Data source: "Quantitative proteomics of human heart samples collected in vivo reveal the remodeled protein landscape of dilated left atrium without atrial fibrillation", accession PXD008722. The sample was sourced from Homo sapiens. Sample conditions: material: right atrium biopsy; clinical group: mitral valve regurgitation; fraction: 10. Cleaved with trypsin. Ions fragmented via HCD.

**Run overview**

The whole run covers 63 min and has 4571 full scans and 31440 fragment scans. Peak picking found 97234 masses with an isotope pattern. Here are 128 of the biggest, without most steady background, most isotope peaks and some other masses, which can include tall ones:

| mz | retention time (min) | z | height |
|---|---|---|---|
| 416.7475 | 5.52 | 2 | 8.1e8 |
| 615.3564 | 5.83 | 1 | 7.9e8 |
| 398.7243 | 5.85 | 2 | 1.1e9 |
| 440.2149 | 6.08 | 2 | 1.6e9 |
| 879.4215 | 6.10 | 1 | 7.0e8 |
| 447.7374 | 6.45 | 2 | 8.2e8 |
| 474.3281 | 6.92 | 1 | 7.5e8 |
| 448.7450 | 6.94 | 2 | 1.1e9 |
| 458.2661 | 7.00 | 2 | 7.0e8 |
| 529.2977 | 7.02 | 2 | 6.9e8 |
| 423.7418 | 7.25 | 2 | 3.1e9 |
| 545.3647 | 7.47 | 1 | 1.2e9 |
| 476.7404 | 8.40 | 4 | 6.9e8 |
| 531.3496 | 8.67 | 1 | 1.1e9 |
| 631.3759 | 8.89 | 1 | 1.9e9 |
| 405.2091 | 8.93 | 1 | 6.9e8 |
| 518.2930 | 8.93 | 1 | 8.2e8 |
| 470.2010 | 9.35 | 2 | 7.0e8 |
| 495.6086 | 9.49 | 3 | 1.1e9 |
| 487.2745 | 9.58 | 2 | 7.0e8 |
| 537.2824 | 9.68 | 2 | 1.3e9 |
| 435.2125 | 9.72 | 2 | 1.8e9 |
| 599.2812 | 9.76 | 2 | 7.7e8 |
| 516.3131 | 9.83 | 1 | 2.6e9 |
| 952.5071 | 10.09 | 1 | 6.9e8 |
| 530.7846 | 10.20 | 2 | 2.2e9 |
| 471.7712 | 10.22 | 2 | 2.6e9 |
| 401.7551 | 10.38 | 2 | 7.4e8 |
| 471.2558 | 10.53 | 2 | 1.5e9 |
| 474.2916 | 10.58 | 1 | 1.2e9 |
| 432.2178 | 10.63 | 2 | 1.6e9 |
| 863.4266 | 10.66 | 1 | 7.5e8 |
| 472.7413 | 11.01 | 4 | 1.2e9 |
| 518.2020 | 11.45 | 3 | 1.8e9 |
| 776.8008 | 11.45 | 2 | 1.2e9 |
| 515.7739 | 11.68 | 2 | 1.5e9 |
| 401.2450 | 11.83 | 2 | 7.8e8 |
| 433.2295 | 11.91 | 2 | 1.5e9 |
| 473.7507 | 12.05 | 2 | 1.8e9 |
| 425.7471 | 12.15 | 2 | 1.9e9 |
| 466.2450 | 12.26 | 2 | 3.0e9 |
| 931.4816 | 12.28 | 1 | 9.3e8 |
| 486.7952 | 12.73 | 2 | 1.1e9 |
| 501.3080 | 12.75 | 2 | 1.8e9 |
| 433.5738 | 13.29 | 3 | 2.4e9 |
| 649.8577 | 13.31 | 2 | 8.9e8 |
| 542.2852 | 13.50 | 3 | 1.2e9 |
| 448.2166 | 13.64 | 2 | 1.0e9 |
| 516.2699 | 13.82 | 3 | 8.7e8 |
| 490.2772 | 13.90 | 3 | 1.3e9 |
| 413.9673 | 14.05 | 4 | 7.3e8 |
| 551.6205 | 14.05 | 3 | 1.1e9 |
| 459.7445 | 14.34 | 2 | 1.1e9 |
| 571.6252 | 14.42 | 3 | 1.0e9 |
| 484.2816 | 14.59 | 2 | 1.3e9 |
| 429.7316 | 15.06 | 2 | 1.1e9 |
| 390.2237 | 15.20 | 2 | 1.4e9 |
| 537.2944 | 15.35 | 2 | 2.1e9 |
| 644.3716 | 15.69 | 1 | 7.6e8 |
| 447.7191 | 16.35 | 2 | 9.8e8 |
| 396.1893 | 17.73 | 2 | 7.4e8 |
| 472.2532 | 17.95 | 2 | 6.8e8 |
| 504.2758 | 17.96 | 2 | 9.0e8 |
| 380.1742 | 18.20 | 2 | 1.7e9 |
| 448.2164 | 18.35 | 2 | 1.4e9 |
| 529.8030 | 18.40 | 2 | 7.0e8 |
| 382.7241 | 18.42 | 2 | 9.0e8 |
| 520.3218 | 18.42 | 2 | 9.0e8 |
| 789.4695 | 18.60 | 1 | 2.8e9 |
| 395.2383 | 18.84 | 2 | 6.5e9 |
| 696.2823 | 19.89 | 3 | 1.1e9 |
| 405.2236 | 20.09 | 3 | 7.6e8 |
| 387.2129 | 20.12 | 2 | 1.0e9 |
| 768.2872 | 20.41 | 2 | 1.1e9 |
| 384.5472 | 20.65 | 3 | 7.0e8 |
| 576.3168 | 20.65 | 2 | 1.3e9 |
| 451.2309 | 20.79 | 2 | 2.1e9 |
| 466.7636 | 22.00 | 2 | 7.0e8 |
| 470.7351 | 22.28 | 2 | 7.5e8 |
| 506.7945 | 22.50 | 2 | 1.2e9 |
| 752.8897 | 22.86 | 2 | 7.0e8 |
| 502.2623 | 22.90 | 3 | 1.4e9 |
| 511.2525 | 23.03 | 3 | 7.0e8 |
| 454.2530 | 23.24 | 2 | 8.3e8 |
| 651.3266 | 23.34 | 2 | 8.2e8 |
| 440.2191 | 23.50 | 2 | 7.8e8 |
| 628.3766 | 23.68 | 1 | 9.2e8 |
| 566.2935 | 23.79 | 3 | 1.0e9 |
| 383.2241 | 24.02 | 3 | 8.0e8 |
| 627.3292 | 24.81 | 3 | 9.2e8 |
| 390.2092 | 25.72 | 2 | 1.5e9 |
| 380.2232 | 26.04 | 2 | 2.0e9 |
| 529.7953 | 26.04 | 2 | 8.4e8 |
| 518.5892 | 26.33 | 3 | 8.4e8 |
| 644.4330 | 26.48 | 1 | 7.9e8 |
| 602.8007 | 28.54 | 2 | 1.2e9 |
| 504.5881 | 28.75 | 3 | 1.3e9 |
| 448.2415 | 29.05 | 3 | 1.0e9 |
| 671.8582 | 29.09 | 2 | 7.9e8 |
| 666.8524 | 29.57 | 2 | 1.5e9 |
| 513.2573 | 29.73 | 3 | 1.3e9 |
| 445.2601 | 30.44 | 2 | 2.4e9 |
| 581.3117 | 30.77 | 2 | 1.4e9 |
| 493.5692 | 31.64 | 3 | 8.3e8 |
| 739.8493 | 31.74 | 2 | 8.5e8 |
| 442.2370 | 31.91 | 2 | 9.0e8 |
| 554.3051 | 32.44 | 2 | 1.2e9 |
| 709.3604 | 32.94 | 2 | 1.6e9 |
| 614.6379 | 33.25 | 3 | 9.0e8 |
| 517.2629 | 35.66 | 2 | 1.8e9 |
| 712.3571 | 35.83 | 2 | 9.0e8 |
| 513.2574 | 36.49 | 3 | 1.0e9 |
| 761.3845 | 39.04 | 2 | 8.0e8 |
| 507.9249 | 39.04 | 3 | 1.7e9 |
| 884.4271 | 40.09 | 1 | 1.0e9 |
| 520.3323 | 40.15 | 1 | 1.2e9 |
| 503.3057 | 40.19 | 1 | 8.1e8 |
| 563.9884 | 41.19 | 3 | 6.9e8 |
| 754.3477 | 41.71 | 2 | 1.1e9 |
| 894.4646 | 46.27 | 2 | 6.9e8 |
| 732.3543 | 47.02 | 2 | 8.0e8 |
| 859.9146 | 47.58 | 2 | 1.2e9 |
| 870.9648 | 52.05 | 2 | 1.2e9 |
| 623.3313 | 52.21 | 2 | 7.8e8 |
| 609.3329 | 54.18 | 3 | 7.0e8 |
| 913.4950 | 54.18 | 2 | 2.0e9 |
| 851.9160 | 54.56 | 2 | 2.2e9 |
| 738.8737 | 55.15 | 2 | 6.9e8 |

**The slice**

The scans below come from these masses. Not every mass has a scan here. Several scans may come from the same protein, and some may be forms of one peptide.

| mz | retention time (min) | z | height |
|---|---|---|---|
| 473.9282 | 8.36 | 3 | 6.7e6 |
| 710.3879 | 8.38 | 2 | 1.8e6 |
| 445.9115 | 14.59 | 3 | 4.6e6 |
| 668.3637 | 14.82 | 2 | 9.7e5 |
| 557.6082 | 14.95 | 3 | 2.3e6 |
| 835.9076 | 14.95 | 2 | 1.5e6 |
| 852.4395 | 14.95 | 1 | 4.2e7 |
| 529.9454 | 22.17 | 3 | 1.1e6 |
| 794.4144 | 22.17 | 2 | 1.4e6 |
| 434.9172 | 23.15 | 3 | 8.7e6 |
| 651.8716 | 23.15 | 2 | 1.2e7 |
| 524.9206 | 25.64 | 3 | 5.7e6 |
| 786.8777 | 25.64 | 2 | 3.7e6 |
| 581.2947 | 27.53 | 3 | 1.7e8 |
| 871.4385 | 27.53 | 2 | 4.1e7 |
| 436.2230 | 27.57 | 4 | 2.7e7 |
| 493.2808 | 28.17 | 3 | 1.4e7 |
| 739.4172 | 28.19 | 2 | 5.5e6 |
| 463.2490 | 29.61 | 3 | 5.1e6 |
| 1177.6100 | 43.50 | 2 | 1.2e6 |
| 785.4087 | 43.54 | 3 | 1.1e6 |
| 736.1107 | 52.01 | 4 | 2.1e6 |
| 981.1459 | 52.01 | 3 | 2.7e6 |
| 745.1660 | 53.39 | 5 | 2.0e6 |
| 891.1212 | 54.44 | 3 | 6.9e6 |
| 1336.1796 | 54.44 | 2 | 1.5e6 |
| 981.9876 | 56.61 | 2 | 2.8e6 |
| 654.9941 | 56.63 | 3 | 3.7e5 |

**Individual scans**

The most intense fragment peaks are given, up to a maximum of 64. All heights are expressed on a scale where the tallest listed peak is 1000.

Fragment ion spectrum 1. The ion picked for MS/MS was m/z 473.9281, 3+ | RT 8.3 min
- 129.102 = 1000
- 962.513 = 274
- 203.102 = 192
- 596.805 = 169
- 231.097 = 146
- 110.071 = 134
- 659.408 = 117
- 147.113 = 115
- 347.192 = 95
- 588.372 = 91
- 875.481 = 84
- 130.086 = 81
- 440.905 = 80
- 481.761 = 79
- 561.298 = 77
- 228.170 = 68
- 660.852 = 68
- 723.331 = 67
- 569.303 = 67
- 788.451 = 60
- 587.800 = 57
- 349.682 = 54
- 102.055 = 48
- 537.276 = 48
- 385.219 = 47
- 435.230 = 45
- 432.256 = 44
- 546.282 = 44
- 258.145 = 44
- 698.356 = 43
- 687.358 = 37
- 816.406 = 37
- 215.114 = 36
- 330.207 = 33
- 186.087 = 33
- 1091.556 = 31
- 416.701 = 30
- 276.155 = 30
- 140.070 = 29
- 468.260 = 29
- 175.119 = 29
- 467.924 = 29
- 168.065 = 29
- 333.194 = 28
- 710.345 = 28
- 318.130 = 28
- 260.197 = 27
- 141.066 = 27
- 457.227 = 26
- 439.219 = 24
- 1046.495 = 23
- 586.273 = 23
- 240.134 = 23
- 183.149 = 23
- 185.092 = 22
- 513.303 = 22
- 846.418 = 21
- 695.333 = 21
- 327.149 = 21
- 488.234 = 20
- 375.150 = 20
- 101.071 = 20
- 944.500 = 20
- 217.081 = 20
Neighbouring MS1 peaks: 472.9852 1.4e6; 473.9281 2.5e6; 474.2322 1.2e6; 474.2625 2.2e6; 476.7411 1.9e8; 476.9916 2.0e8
Peptide: VKTESSEALKAEK 99%
Fragment matches:
147.113,y1
276.155,y2
347.192,y3
588.372,y5
659.408,y6
330.207,y6++
788.451,y7
875.481,y8
962.513,y9
481.761,y9++
1091.556,y10
546.282,y10++
596.805,y11++
660.852,y12++
440.905,y12+++
228.170,b2
416.701,b8++
129.102,y1-H2O
130.086,y1-NH3
258.145,y2-H2O
944.500,y9-H2O
537.276,y10-H2O++
587.800,y11-H2O++
467.924,precursor-H2O+++
318.130,int TES
375.150,int SSEA
102.055,imm(E)
468.260,precursor-H2O+++ isotope

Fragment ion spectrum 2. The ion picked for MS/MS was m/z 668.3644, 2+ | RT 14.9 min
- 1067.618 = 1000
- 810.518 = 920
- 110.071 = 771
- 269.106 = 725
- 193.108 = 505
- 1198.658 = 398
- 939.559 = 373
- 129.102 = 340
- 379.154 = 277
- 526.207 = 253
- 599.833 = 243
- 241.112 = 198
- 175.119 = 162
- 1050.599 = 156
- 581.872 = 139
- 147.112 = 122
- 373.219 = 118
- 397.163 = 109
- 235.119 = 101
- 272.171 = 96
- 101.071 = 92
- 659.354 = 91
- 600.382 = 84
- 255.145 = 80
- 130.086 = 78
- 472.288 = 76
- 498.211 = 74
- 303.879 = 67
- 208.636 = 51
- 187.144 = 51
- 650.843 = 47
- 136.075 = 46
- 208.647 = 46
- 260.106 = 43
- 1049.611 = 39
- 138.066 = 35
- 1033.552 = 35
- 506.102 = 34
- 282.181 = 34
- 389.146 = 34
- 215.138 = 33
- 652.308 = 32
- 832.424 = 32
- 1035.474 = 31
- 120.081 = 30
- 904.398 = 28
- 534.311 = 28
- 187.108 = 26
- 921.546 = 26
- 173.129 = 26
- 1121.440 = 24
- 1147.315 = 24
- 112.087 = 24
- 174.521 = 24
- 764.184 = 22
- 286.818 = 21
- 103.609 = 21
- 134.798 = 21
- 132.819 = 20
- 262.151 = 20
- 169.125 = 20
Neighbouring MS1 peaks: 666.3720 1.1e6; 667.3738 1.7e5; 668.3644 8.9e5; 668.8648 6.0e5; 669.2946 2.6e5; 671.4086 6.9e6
Peptide: HMQEPLKVTPR 99%
Fragment matches:
175.119,y1
272.171,y2
373.219,y3
472.288,y4
600.382,y5
810.518,y7
939.559,y8
1067.618,y9
534.311,y9++
1198.658,y10
599.833,y10++
269.106,b2
397.163,b3
526.207,b4
255.145,y2-NH3
921.546,y8-H2O
1049.611,y9-H2O
1050.599,y9-NH3
379.154,b3-H2O
241.112,a2
498.211,a4
659.354,precursor-H2O++
260.106,int MQ
389.146,int MQE
101.071,imm(Q)
110.071,imm(H)
112.087,imm(R-NH3)

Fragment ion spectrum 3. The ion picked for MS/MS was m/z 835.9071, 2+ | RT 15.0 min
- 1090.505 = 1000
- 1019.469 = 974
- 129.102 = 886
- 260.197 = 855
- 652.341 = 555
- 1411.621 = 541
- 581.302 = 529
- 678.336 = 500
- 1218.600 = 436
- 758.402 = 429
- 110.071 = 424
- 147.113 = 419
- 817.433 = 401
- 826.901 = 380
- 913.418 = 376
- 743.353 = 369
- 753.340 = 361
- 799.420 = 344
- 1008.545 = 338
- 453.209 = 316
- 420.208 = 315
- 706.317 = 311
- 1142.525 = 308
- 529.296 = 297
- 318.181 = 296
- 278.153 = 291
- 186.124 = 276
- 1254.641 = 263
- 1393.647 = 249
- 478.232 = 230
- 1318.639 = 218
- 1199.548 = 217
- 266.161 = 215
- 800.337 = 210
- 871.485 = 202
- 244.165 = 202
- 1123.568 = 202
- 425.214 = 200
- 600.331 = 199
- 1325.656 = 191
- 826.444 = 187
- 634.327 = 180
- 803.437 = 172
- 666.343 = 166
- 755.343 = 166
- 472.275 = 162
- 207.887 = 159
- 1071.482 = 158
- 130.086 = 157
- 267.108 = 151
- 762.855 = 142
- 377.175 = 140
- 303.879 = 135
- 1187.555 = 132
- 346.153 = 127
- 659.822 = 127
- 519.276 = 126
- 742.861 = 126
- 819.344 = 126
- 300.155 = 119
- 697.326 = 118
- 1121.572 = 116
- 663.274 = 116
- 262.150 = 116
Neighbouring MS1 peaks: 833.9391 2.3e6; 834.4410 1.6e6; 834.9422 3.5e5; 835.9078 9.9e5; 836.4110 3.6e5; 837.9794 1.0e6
Peptide: SVEHKAPEDTVAEMK 99%
Fragment matches:
147.113,y1
278.153,y2
478.232,y4
1019.469,y9
1090.505,y10
1218.600,y11
742.861,y13++
453.209,b4
581.302,b5
652.341,b6
1393.647,b13
697.326,b13++
762.855,b14++
129.102,y1-H2O
130.086,y1-NH3
634.327,b6-H2O
425.214,a4
826.901,precursor-H2O++
300.155,int VAE
110.071,imm(H)

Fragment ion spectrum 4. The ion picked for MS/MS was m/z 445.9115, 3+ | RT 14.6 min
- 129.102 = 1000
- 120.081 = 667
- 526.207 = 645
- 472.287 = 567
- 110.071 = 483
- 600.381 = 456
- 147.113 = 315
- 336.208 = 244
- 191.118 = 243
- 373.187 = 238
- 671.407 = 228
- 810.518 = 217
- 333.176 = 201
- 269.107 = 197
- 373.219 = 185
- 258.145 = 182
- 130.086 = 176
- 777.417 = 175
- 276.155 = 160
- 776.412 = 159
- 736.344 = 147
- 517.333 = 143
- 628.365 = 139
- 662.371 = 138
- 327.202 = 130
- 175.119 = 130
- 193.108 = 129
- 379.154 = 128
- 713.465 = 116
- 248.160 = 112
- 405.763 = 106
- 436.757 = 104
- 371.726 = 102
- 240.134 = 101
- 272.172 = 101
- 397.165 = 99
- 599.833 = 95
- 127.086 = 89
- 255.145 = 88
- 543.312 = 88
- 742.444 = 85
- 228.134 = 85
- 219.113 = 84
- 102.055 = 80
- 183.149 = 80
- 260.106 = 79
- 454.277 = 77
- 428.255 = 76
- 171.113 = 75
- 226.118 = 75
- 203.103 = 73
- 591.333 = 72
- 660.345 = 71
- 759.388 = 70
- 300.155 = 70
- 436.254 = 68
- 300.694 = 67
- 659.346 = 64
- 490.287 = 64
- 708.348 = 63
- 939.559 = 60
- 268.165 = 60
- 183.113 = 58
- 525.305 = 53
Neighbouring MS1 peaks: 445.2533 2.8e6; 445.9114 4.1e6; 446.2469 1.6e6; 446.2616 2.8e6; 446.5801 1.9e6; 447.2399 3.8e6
Same neutral mass as scan 2, at another charge and at about the same time. The peaks in common include that scan's y1, y2, y3, y4, y5, y7, y8 and y10++.
Peptide: HMQEPLKVTPR 99%
Fragment matches:
175.119,y1
272.172,y2
373.219,y3
472.287,y4
600.381,y5
300.694,y5++
713.465,y6
810.518,y7
405.763,y7++
939.559,y8
599.833,y10++
269.107,b2
397.165,b3
526.207,b4
736.344,b6
255.145,y2-NH3
454.277,y4-H2O
228.134,y4-NH3++
525.305,y9-H2O++
379.154,b3-H2O
708.348,a6
102.055,imm(E)
110.071,imm(H)

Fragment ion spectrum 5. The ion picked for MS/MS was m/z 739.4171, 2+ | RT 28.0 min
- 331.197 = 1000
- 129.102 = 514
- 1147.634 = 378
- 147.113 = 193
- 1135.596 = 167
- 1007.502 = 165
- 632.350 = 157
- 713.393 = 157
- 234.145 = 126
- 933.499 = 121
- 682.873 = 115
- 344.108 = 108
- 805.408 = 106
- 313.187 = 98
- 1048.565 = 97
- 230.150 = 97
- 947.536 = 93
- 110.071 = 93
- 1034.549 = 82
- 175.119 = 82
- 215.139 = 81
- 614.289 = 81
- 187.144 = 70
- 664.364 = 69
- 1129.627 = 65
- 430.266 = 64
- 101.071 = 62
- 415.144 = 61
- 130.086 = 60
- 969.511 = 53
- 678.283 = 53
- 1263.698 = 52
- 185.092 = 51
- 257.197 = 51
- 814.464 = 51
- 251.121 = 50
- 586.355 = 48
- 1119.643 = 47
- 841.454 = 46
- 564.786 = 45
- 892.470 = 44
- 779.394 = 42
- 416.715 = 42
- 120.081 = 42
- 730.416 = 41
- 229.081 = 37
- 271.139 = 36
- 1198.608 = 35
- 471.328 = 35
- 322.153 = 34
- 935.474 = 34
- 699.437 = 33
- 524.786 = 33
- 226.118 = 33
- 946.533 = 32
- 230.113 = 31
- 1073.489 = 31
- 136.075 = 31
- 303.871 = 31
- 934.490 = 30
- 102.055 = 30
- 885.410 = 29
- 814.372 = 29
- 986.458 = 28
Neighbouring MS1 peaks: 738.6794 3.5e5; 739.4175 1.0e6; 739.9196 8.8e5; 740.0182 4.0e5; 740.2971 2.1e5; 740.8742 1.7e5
Peptide: ITKKDIDSFVPSK 99%
Fragment matches:
147.113,y1
234.145,y2
331.197,y3
430.266,y4
664.364,y6
779.394,y7
892.470,y8
1007.502,y9
1135.596,y10
1263.698,y11
632.350,y11++
682.873,y12++
215.139,b2
471.328,b4
586.355,b5
699.437,b6
814.464,b7
1048.565,b9
524.786,b9++
1147.634,b10
129.102,y1-H2O
130.086,y1-NH3
313.187,y3-H2O
1129.627,b10-H2O
187.144,a2
1119.643,a10
730.416,precursor-H2O++
185.092,int PS
230.150,int TK
257.197,int KK
120.081,imm(F)
Probably co-isolated: MFTQQQPQELAR/2 at m/z 738.87, with y1 175.119, y6 713.393, y7 841.454, y8 969.511, y10 1198.608

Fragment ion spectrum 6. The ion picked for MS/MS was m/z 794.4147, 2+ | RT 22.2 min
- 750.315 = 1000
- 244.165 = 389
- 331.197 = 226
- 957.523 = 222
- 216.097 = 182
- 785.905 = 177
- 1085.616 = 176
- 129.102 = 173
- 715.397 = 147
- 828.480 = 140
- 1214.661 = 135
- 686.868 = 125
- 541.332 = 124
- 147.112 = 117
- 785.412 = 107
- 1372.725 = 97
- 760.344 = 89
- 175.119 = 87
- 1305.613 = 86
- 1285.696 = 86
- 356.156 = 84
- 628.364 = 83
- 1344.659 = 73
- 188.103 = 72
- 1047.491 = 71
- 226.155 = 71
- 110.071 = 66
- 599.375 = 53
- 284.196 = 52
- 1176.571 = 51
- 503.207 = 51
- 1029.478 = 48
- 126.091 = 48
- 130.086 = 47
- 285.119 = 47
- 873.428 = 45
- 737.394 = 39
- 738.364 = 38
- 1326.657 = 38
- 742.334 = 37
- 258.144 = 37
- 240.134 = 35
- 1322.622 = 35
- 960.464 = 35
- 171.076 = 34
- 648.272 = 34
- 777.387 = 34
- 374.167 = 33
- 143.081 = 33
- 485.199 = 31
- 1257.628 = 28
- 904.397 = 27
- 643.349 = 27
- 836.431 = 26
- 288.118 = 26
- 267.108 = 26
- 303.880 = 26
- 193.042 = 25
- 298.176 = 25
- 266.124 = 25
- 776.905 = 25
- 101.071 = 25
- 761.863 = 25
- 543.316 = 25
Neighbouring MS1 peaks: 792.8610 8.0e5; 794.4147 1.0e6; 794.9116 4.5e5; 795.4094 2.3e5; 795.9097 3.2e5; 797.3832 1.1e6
Peptide: NTSAEKELSSPISPK 99%
Fragment matches:
147.112,y1
244.165,y2
331.197,y3
541.332,y5
628.364,y6
715.397,y7
828.480,y8
957.523,y9
1085.616,y10
543.316,y10++
1214.661,y11
1285.696,y12
643.349,y12++
1372.725,y13
686.868,y13++
737.394,y14++
216.097,b2
374.167,b4
503.207,b5
760.344,b7
873.428,b8
960.464,b9
1047.491,b10
1257.628,b12
1344.659,b13
129.102,y1-H2O
130.086,y1-NH3
226.155,y2-H2O
285.119,b3-H2O
356.156,b4-H2O
485.199,b5-H2O
742.334,b7-H2O
1029.478,b10-H2O
1326.657,b13-H2O
188.103,a2
785.412,precursor-H2O++
785.905,precursor-NH3++
240.134,int EK-H2O
258.144,int EK
288.118,int SAE
298.176,int SPI

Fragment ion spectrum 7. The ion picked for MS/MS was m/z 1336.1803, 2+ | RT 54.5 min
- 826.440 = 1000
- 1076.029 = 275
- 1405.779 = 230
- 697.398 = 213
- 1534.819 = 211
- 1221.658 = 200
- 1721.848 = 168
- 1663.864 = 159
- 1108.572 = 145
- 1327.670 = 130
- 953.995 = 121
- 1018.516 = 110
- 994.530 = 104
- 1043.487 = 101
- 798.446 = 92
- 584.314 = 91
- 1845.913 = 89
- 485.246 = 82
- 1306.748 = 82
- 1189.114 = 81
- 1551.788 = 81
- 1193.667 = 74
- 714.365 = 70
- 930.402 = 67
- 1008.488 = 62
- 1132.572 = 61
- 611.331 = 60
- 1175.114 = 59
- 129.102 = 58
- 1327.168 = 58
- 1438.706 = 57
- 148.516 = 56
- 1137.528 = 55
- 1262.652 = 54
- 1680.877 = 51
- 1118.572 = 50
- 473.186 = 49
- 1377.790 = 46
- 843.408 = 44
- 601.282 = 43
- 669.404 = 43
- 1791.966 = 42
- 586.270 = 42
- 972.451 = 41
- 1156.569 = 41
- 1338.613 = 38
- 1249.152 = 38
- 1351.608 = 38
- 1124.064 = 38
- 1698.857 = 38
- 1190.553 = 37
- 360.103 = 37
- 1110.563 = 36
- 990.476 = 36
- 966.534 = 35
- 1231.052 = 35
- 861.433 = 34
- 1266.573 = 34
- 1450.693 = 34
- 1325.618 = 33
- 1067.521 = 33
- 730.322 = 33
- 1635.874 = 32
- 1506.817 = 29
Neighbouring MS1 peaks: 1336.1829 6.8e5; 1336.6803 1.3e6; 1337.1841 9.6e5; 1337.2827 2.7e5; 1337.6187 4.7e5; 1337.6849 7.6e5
Peptide: RAAGEVLEPANLLAEEKDEDLLFE 99%
Fragment matches:
1008.488,y8
1137.528,y9
1266.573,y10
1450.693,y12
1845.913,y16
485.246,b5
584.314,b6
697.398,b7
826.440,b8
994.530,b10
1108.572,b11
1221.658,b12
611.331,b12++
1405.779,b14
1534.819,b15
1663.864,b16
1791.966,b17
953.995,b18++
1018.516,b19++
1076.029,b20++
1132.572,b21++
1189.114,b22++
1262.652,b23++
990.476,y8-H2O
1067.521,b20-NH3++
1124.064,b21-NH3++
669.404,a7
798.446,a8
966.534,a10
1193.667,a12
1377.790,a14
1506.817,a15
1635.874,a16
1327.168,precursor-H2O++
1327.670,precursor-NH3++
360.103,int DED
473.186,int DEDL

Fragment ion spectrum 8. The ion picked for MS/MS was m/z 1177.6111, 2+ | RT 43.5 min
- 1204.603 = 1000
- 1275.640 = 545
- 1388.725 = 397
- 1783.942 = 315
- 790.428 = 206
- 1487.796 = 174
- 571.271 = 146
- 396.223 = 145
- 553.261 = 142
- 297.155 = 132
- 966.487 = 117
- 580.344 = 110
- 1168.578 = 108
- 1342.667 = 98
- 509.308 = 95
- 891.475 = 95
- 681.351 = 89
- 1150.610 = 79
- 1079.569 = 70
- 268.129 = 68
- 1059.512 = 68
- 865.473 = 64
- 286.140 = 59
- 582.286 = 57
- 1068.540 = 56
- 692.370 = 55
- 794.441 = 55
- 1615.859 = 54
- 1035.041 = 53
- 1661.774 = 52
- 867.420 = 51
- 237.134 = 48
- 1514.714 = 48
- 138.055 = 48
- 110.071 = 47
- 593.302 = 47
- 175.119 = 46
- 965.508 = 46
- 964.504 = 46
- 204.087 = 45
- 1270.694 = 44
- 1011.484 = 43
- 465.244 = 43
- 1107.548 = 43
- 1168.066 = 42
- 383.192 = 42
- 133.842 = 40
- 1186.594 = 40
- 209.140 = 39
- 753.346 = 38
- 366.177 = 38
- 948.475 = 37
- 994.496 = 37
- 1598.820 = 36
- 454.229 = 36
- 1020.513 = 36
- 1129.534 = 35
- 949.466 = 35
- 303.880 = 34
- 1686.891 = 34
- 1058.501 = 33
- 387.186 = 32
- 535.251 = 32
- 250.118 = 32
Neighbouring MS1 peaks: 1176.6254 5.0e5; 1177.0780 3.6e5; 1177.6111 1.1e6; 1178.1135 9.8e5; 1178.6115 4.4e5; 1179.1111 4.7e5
Peptide: GLDPSTPAQVIAPSETPSSSSVVK 99%
Fragment matches:
790.428,y8
891.475,y9
1020.513,y10
1107.548,y11
1204.603,y12
1275.640,y13
1388.725,y14
1487.796,y15
1615.859,y16
1686.891,y17
1783.942,y18
1035.041,y21++
286.140,b3
383.192,b4
571.271,b6
867.420,b9
966.487,b10
1079.569,b11
1150.610,b12
1186.594,y12-H2O
1598.820,y16-NH3
268.129,b3-H2O
553.261,b6-H2O
948.475,b10-H2O
949.466,b10-NH3
297.155,int PAQ
396.223,int PAQV
454.229,int PSTPA
509.308,int PAQVI
580.344,int PAQVIA
582.286,int PSTPAQ

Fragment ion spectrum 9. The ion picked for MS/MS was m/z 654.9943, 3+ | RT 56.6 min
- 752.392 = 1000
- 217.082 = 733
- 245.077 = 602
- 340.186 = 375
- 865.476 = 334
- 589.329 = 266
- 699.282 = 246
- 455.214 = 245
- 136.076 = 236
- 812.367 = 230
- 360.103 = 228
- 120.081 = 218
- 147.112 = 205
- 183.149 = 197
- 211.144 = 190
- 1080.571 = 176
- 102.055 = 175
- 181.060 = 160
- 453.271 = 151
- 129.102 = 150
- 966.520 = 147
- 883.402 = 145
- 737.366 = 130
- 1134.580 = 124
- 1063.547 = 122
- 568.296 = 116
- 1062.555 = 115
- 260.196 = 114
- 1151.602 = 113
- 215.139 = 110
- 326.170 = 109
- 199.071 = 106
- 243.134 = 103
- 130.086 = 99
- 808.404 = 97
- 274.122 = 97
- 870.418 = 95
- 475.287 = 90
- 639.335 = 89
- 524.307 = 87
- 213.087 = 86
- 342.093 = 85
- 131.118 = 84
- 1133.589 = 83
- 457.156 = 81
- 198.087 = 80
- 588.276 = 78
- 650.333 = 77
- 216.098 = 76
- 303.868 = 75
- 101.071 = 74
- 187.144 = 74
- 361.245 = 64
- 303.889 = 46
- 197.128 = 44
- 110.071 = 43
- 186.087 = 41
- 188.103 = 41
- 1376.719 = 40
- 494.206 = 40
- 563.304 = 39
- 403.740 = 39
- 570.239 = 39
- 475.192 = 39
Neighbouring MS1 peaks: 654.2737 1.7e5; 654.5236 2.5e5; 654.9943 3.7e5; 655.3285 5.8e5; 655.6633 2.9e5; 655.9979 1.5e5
Peptide: DEDPLELANTLYNNTIK 99%
Fragment matches:
147.112,y1
260.196,y2
361.245,y3
475.287,y4
589.329,y5
752.392,y6
865.476,y7
966.520,y8
1080.571,y9
1151.602,y10
245.077,b2
360.103,b3
457.156,b4
570.239,b5
699.282,b6
812.367,b7
883.402,b8
129.102,y1-H2O
130.086,y1-NH3
1062.555,y9-H2O
1063.547,y9-NH3
1133.589,y10-H2O
1134.580,y10-NH3
342.093,b3-H2O
217.082,a2
183.149,int PL-CO
186.087,int AN
187.144,int TL-CO
188.103,int NT-CO
197.128,int TL-H2O
198.087,int NT-H2O
211.144,int PL
213.087,int DP
215.139,int TL
216.098,int NT
243.134,int LE
326.170,int DPL
340.186,int PLE
453.271,int PLEL
455.214,int EDPL
524.307,int PLELA
102.055,imm(E)
136.076,imm(Y)

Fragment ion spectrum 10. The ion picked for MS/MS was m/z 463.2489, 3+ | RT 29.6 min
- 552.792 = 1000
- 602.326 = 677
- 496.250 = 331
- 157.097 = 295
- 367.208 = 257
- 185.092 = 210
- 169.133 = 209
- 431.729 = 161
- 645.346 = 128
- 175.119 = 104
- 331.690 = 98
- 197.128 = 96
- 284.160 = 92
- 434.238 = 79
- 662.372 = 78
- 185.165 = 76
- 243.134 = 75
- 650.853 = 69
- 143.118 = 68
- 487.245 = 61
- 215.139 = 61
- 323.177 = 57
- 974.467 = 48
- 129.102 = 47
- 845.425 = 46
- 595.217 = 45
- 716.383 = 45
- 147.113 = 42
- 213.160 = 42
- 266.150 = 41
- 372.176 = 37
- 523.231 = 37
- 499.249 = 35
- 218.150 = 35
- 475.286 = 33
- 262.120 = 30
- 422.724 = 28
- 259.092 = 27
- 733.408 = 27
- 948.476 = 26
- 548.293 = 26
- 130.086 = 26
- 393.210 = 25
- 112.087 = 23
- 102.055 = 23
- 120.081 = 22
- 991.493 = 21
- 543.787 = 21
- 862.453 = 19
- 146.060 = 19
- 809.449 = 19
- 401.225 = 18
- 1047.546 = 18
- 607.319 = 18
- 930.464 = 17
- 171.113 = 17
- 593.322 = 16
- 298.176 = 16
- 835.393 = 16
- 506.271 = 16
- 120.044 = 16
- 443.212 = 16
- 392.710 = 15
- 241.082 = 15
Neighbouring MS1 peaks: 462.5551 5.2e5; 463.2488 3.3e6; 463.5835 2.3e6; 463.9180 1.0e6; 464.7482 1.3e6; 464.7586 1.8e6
Peptide: SPVLEEAPFSRR 99%
Fragment matches:
175.119,y1
662.372,y5
331.690,y5++
733.408,y6
367.208,y6++
862.453,y7
431.729,y7++
991.493,y8
496.250,y8++
552.792,y9++
602.326,y10++
650.853,y11++
434.238,y11+++
185.092,b2
284.160,b3
607.319,b11++
401.225,y3-NH3
548.293,y4-NH3
645.346,y5-NH3
323.177,y5-NH3++
716.383,y6-NH3
845.425,y7-NH3
422.724,y7-H2O++
974.467,y8-NH3
487.245,y8-H2O++
543.787,y9-H2O++
593.322,y10-H2O++
266.150,b3-H2O
157.097,a2
169.133,int PV-CO
185.165,int VL-CO
197.128,int PV
213.160,int VL
215.139,int LE-CO
241.082,int EE-H2O
243.134,int LE
259.092,int EE
372.176,int LEE
443.212,int LEEA
102.055,imm(E)
112.087,imm(R-NH3)
120.081,imm(F)

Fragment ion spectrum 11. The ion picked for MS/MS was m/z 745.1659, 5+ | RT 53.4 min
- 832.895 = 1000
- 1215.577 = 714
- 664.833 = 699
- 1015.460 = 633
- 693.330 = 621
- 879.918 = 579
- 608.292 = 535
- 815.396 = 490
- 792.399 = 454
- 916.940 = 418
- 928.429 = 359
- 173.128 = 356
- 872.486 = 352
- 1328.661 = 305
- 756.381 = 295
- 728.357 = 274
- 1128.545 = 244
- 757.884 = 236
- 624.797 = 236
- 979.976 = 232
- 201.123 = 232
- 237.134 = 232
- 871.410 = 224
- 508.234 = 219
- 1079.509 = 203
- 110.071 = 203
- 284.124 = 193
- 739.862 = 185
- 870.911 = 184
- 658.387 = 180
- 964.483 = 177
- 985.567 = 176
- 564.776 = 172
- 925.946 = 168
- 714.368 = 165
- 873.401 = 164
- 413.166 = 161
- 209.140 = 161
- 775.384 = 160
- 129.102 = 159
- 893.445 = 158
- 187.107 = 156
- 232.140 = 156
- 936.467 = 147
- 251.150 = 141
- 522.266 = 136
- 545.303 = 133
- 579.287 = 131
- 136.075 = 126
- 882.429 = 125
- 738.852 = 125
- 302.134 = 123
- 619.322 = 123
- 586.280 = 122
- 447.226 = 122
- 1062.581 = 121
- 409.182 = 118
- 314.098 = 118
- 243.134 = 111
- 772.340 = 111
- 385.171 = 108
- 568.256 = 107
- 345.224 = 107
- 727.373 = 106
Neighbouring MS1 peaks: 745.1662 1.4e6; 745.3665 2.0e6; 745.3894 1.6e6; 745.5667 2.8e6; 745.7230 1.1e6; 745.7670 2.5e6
Peptide: no confident match

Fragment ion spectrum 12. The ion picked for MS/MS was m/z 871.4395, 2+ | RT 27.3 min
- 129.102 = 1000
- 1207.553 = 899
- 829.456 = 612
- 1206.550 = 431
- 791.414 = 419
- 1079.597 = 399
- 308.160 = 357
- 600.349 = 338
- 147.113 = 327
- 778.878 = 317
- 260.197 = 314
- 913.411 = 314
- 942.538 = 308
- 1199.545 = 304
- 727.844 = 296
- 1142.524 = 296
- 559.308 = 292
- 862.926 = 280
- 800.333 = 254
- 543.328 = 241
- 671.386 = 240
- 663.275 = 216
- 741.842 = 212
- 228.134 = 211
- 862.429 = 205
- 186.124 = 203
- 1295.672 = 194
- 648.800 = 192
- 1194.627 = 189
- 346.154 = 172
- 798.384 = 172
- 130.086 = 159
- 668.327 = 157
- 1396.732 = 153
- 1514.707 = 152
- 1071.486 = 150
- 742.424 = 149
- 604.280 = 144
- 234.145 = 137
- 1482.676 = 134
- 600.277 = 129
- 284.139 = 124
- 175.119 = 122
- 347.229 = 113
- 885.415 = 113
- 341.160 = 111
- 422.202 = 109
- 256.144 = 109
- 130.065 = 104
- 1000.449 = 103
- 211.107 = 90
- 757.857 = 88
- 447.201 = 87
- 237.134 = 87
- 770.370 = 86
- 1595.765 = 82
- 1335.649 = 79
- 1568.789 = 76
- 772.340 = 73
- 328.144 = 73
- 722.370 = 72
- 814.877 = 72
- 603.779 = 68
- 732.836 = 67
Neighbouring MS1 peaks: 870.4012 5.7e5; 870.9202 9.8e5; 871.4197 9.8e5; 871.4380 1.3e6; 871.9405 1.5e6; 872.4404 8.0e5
Peptide: GKC[Carbamidomethyl]TTDHISAAGPWLK 99%
Fragment matches:
147.113,y1
260.197,y2
543.328,y4
600.349,y5
671.386,y6
742.424,y7
829.456,y8
942.538,y9
1079.597,y10
1194.627,y11
1295.672,y12
1396.732,y13
778.878,y14++
186.124,b2
346.154,b3
447.201,b4
663.275,b6
800.333,b7
913.411,b8
1000.449,b9
1071.486,b10
1142.524,b11
1199.545,b12
600.277,b12++
648.800,b13++
1482.676,b14
741.842,b14++
1595.765,b15
798.384,b15++
129.102,y1-H2O
130.086,y1-NH3
770.370,y14-NH3++
328.144,b3-H2O
732.836,b14-H2O++
772.340,a7
862.429,precursor-H2O++
862.926,precursor-NH3++
256.144,int PW-CO
284.139,int PW
341.160,int GPW

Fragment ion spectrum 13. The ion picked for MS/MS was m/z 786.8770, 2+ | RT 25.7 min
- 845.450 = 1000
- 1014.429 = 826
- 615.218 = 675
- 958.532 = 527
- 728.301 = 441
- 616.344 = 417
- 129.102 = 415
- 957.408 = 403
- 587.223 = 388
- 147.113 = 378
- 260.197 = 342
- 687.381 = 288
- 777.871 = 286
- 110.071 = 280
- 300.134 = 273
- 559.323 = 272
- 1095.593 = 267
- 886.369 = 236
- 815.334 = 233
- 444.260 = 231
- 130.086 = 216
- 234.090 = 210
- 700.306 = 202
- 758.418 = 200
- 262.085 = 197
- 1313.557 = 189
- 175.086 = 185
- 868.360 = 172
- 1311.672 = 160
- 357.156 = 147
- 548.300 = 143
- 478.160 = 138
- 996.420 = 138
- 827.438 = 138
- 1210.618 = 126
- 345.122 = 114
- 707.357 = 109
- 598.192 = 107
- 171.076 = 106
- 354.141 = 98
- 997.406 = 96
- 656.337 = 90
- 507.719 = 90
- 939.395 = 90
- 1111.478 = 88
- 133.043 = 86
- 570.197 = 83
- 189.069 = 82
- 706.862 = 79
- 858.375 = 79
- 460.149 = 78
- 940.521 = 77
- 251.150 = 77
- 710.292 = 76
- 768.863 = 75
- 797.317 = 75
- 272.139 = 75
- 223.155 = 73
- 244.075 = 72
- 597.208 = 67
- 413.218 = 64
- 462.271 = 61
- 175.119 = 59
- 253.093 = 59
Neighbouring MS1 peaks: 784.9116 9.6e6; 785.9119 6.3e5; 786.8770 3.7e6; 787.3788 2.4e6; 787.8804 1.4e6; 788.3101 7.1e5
Against scan 12, the neutral mass is about 169.12 Da lighter. The peaks in common include scan 12's y1 and y2. Shifted by that mass: scan 12's b14 to 1313.557 (b12 here).
Peptide: C[Carbamidomethyl]TTDHISAAGPW[Oxidation]LK 90%
Fragment matches:
147.113,y1
260.197,y2
462.271,y3
559.323,y4
616.344,y5
687.381,y6
758.418,y7
845.450,y8
958.532,y9
1095.593,y10
548.300,y10++
1210.618,y11
1311.672,y12
656.337,y12++
706.862,y13++
262.085,b2
478.160,b4
615.218,b5
728.301,b6
815.334,b7
886.369,b8
957.408,b9
1014.429,b10
507.719,b10++
1111.478,b11
1313.557,b12
129.102,y1-H2O
130.086,y1-NH3
444.260,y3-H2O
827.438,y8-H2O
940.521,y9-H2O
244.075,b2-H2O
345.122,b3-H2O
460.149,b4-H2O
597.208,b5-H2O
710.292,b6-H2O
797.317,b7-H2O
868.360,b8-H2O
939.395,b9-H2O
996.420,b10-H2O
133.043,a1
234.090,a2
587.223,a5
700.306,a6
858.375,a8
777.871,precursor-H2O++
223.155,int HI-CO
251.150,int HI
253.093,int DH
272.139,int PW[Oxidation]-CO
300.134,int PW[Oxidation]
354.141,int TDH
357.156,int GPW[Oxidation]
413.218,int PW[Oxidation]L
110.071,imm(H)
707.357,y13++ isotope

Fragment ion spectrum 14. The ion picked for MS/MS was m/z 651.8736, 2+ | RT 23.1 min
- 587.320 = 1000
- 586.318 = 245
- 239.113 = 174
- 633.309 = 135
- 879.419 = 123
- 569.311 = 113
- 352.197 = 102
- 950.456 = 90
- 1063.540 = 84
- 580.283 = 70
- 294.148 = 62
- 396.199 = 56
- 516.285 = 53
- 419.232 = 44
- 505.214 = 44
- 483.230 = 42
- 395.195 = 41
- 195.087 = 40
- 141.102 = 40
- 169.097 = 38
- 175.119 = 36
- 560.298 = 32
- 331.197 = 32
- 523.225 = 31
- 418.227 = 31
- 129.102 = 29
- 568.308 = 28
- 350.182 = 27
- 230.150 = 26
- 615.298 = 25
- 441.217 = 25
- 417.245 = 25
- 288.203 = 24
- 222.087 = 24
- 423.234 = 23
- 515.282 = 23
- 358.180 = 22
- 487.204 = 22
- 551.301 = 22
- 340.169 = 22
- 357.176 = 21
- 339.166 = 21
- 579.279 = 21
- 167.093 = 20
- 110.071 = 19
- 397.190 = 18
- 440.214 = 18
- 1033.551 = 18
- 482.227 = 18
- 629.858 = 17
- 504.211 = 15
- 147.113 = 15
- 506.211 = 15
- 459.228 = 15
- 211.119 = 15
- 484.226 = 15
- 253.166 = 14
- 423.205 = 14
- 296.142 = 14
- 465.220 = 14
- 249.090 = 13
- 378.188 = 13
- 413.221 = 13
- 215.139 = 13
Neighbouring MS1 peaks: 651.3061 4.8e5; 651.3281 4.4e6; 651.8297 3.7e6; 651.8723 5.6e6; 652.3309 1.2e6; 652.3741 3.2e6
Peptide: LREALTETTLR 90%
Fragment matches:
175.119,y1
288.203,y2
417.245,y7++
1033.551,y9
586.318,y10-H2O++
253.166,b2-NH3
Probably co-isolated: THLAPYSDELR/2 at m/z 651.33, with b2 239.113, b3 352.197, b4 423.234, y7 879.419, y8 950.456, y9 1063.540

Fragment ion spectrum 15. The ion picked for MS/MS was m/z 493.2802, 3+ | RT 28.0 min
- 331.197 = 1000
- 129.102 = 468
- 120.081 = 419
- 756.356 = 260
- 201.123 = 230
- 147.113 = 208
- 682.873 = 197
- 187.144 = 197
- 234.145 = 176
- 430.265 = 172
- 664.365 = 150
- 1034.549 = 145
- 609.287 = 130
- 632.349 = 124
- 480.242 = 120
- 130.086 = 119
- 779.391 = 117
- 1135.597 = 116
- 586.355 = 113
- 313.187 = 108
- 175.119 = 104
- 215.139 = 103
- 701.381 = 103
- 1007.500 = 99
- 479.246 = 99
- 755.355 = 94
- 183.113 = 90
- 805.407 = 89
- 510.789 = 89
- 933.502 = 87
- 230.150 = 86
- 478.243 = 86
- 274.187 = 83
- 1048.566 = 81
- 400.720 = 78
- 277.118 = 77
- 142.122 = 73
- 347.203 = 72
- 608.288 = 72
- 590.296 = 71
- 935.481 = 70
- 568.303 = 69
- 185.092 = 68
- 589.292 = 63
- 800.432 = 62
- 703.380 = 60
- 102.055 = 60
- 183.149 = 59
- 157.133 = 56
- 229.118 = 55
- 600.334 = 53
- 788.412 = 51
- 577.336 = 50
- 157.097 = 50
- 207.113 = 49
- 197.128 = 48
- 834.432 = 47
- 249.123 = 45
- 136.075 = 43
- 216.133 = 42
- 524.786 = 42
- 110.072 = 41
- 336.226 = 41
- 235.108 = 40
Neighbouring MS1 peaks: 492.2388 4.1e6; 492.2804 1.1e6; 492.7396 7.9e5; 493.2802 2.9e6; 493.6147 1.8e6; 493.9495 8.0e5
Same neutral mass as scan 5, at another charge and at about the same time. Shared peaks include that scan's y3, y4, y6, y7, y9, y10, y11++ and y12++.
Peptide: ITKKDIDSFVPSK 99%
Fragment matches:
147.113,y1
234.145,y2
331.197,y3
430.265,y4
577.336,y5
664.365,y6
779.391,y7
1007.500,y9
1135.597,y10
568.303,y10++
632.349,y11++
682.873,y12++
215.139,b2
586.355,b5
1048.566,b9
524.786,b9++
129.102,y1-H2O
130.086,y1-NH3
216.133,y2-H2O
313.187,y3-H2O
157.097,y3-H2O++
197.128,b2-H2O
187.144,a2
185.092,int PS
201.123,int DI-CO
207.113,int SF-CO
229.118,int DI
230.150,int TK
235.108,int SF
120.081,imm(F)

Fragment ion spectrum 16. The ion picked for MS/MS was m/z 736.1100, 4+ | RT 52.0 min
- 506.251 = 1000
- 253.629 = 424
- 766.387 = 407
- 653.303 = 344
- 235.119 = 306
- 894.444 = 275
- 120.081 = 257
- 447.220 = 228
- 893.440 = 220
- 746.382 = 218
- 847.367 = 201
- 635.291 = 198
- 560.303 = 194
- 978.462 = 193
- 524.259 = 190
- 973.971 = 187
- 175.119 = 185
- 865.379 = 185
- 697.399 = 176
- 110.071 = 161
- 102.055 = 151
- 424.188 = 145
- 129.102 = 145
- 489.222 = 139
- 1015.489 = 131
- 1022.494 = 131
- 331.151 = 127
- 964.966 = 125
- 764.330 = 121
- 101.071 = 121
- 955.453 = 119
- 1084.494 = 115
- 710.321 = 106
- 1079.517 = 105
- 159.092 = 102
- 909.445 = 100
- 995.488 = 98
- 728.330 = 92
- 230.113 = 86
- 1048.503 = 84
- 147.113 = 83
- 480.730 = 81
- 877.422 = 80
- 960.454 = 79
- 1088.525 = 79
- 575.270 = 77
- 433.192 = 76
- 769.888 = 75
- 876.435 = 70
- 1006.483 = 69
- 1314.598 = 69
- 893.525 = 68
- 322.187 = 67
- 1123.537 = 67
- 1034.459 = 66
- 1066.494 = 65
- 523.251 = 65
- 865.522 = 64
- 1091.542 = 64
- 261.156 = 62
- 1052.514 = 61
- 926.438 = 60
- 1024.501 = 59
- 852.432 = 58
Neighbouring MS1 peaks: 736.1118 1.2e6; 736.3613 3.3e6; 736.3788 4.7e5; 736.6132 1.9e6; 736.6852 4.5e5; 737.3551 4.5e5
Peptide: HPNGTQETILLNHTFNETQIEW[Oxidation]FR 90%
Fragment matches:
175.119,y1
322.187,y2
524.259,y3
653.303,y4
766.387,y5
894.444,y6
995.488,y7
235.119,b2
635.291,b6
764.330,b7
865.379,b8
433.192,b8++
978.462,b9
1091.542,b10
852.432,b15++
909.445,b16++
973.971,b17++
1024.501,b18++
1088.525,b19++
506.251,y3-H2O
876.435,y6-H2O
877.422,y6-NH3
331.151,b3-H2O
489.222,b5-H2O
847.367,b8-H2O
424.188,b8-H2O++
960.454,b9-H2O
480.730,b9-H2O++
769.888,b14-H2O++
964.966,b17-H2O++
1015.489,b18-H2O++
1079.517,b19-H2O++
230.113,int TQ
101.071,imm(Q)
102.055,imm(E)
110.071,imm(H)
120.081,imm(F)
159.092,imm(W)

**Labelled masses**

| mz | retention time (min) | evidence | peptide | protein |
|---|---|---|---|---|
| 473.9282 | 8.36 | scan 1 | VKTESSEALKAEK | MAP1A |
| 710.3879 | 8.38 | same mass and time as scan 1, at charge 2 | VKTESSEALKAEK | MAP1A |
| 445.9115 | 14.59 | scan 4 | HMQEPLKVTPR | MAP1A |
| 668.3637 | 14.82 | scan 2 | HMQEPLKVTPR | MAP1A |
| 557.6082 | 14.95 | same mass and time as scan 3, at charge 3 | SVEHKAPEDTVAEMK | MAP1A |
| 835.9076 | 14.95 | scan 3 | SVEHKAPEDTVAEMK | MAP1A |
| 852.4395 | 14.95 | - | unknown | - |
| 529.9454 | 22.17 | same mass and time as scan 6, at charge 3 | NTSAEKELSSPISPK | MAP1A |
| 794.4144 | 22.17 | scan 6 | NTSAEKELSSPISPK | MAP1A |
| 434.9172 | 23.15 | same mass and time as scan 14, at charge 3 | LREALTETTLR | PPP1R12C |
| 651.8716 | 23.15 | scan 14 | LREALTETTLR | PPP1R12C |
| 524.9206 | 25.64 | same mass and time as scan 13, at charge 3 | C[Carbamidomethyl]TTDHISAAGPW[Oxidation]LK | ACO2 |
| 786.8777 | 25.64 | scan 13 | C[Carbamidomethyl]TTDHISAAGPW[Oxidation]LK | ACO2 |
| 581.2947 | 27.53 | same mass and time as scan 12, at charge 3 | GKC[Carbamidomethyl]TTDHISAAGPWLK | ACO2 |
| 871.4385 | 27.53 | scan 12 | GKC[Carbamidomethyl]TTDHISAAGPWLK | ACO2 |
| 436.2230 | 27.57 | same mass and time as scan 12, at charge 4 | GKC[Carbamidomethyl]TTDHISAAGPWLK | ACO2 |
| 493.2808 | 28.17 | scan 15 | ITKKDIDSFVPSK | DLAT |
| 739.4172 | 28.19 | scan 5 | ITKKDIDSFVPSK | DLAT |
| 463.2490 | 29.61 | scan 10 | SPVLEEAPFSRR | a variant or close relative of PPP1R12C |
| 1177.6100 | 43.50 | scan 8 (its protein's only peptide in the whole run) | GLDPSTPAQVIAPSETPSSSSVVK | LPIN1 (rests on one peptide) |
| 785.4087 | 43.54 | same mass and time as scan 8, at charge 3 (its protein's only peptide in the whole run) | GLDPSTPAQVIAPSETPSSSSVVK | LPIN1 (rests on one peptide) |
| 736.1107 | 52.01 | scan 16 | HPNGTQETILLNHTFNETQIEW[Oxidation]FR | ACO2 |
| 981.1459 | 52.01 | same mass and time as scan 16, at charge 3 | HPNGTQETILLNHTFNETQIEW[Oxidation]FR | ACO2 |
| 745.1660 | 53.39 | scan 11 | unknown | - |
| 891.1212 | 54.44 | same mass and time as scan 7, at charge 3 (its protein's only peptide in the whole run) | RAAGEVLEPANLLAEEKDEDLLFE | ATP6V1D (rests on one peptide) |
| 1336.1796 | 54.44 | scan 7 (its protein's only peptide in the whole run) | RAAGEVLEPANLLAEEKDEDLLFE | ATP6V1D (rests on one peptide) |
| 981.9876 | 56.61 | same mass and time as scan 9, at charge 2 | DEDPLELANTLYNNTIK | TATDN1 |
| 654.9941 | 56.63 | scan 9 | DEDPLELANTLYNNTIK | TATDN1 |

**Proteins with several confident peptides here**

- Scans 1, 2, 3, 4 and 6: 4 peptides of Microtubule-associated protein 1A (MAP1A, P78559). These scans cover residues 380-392, 684-694, 1505-1519 and 2010-2024 of its 2803 residues.
- Scans 10 and 14: 2 peptides of Protein phosphatase 1 regulatory subunit 12C (PPP1R12C, Q9BZL4) or of its close relatives.
- Scans 12, 13 and 16: 3 peptides of Aconitate hydratase, mitochondrial (ACO2, Q99798). These scans cover residues 590-605 and 744-767 of its 780 residues.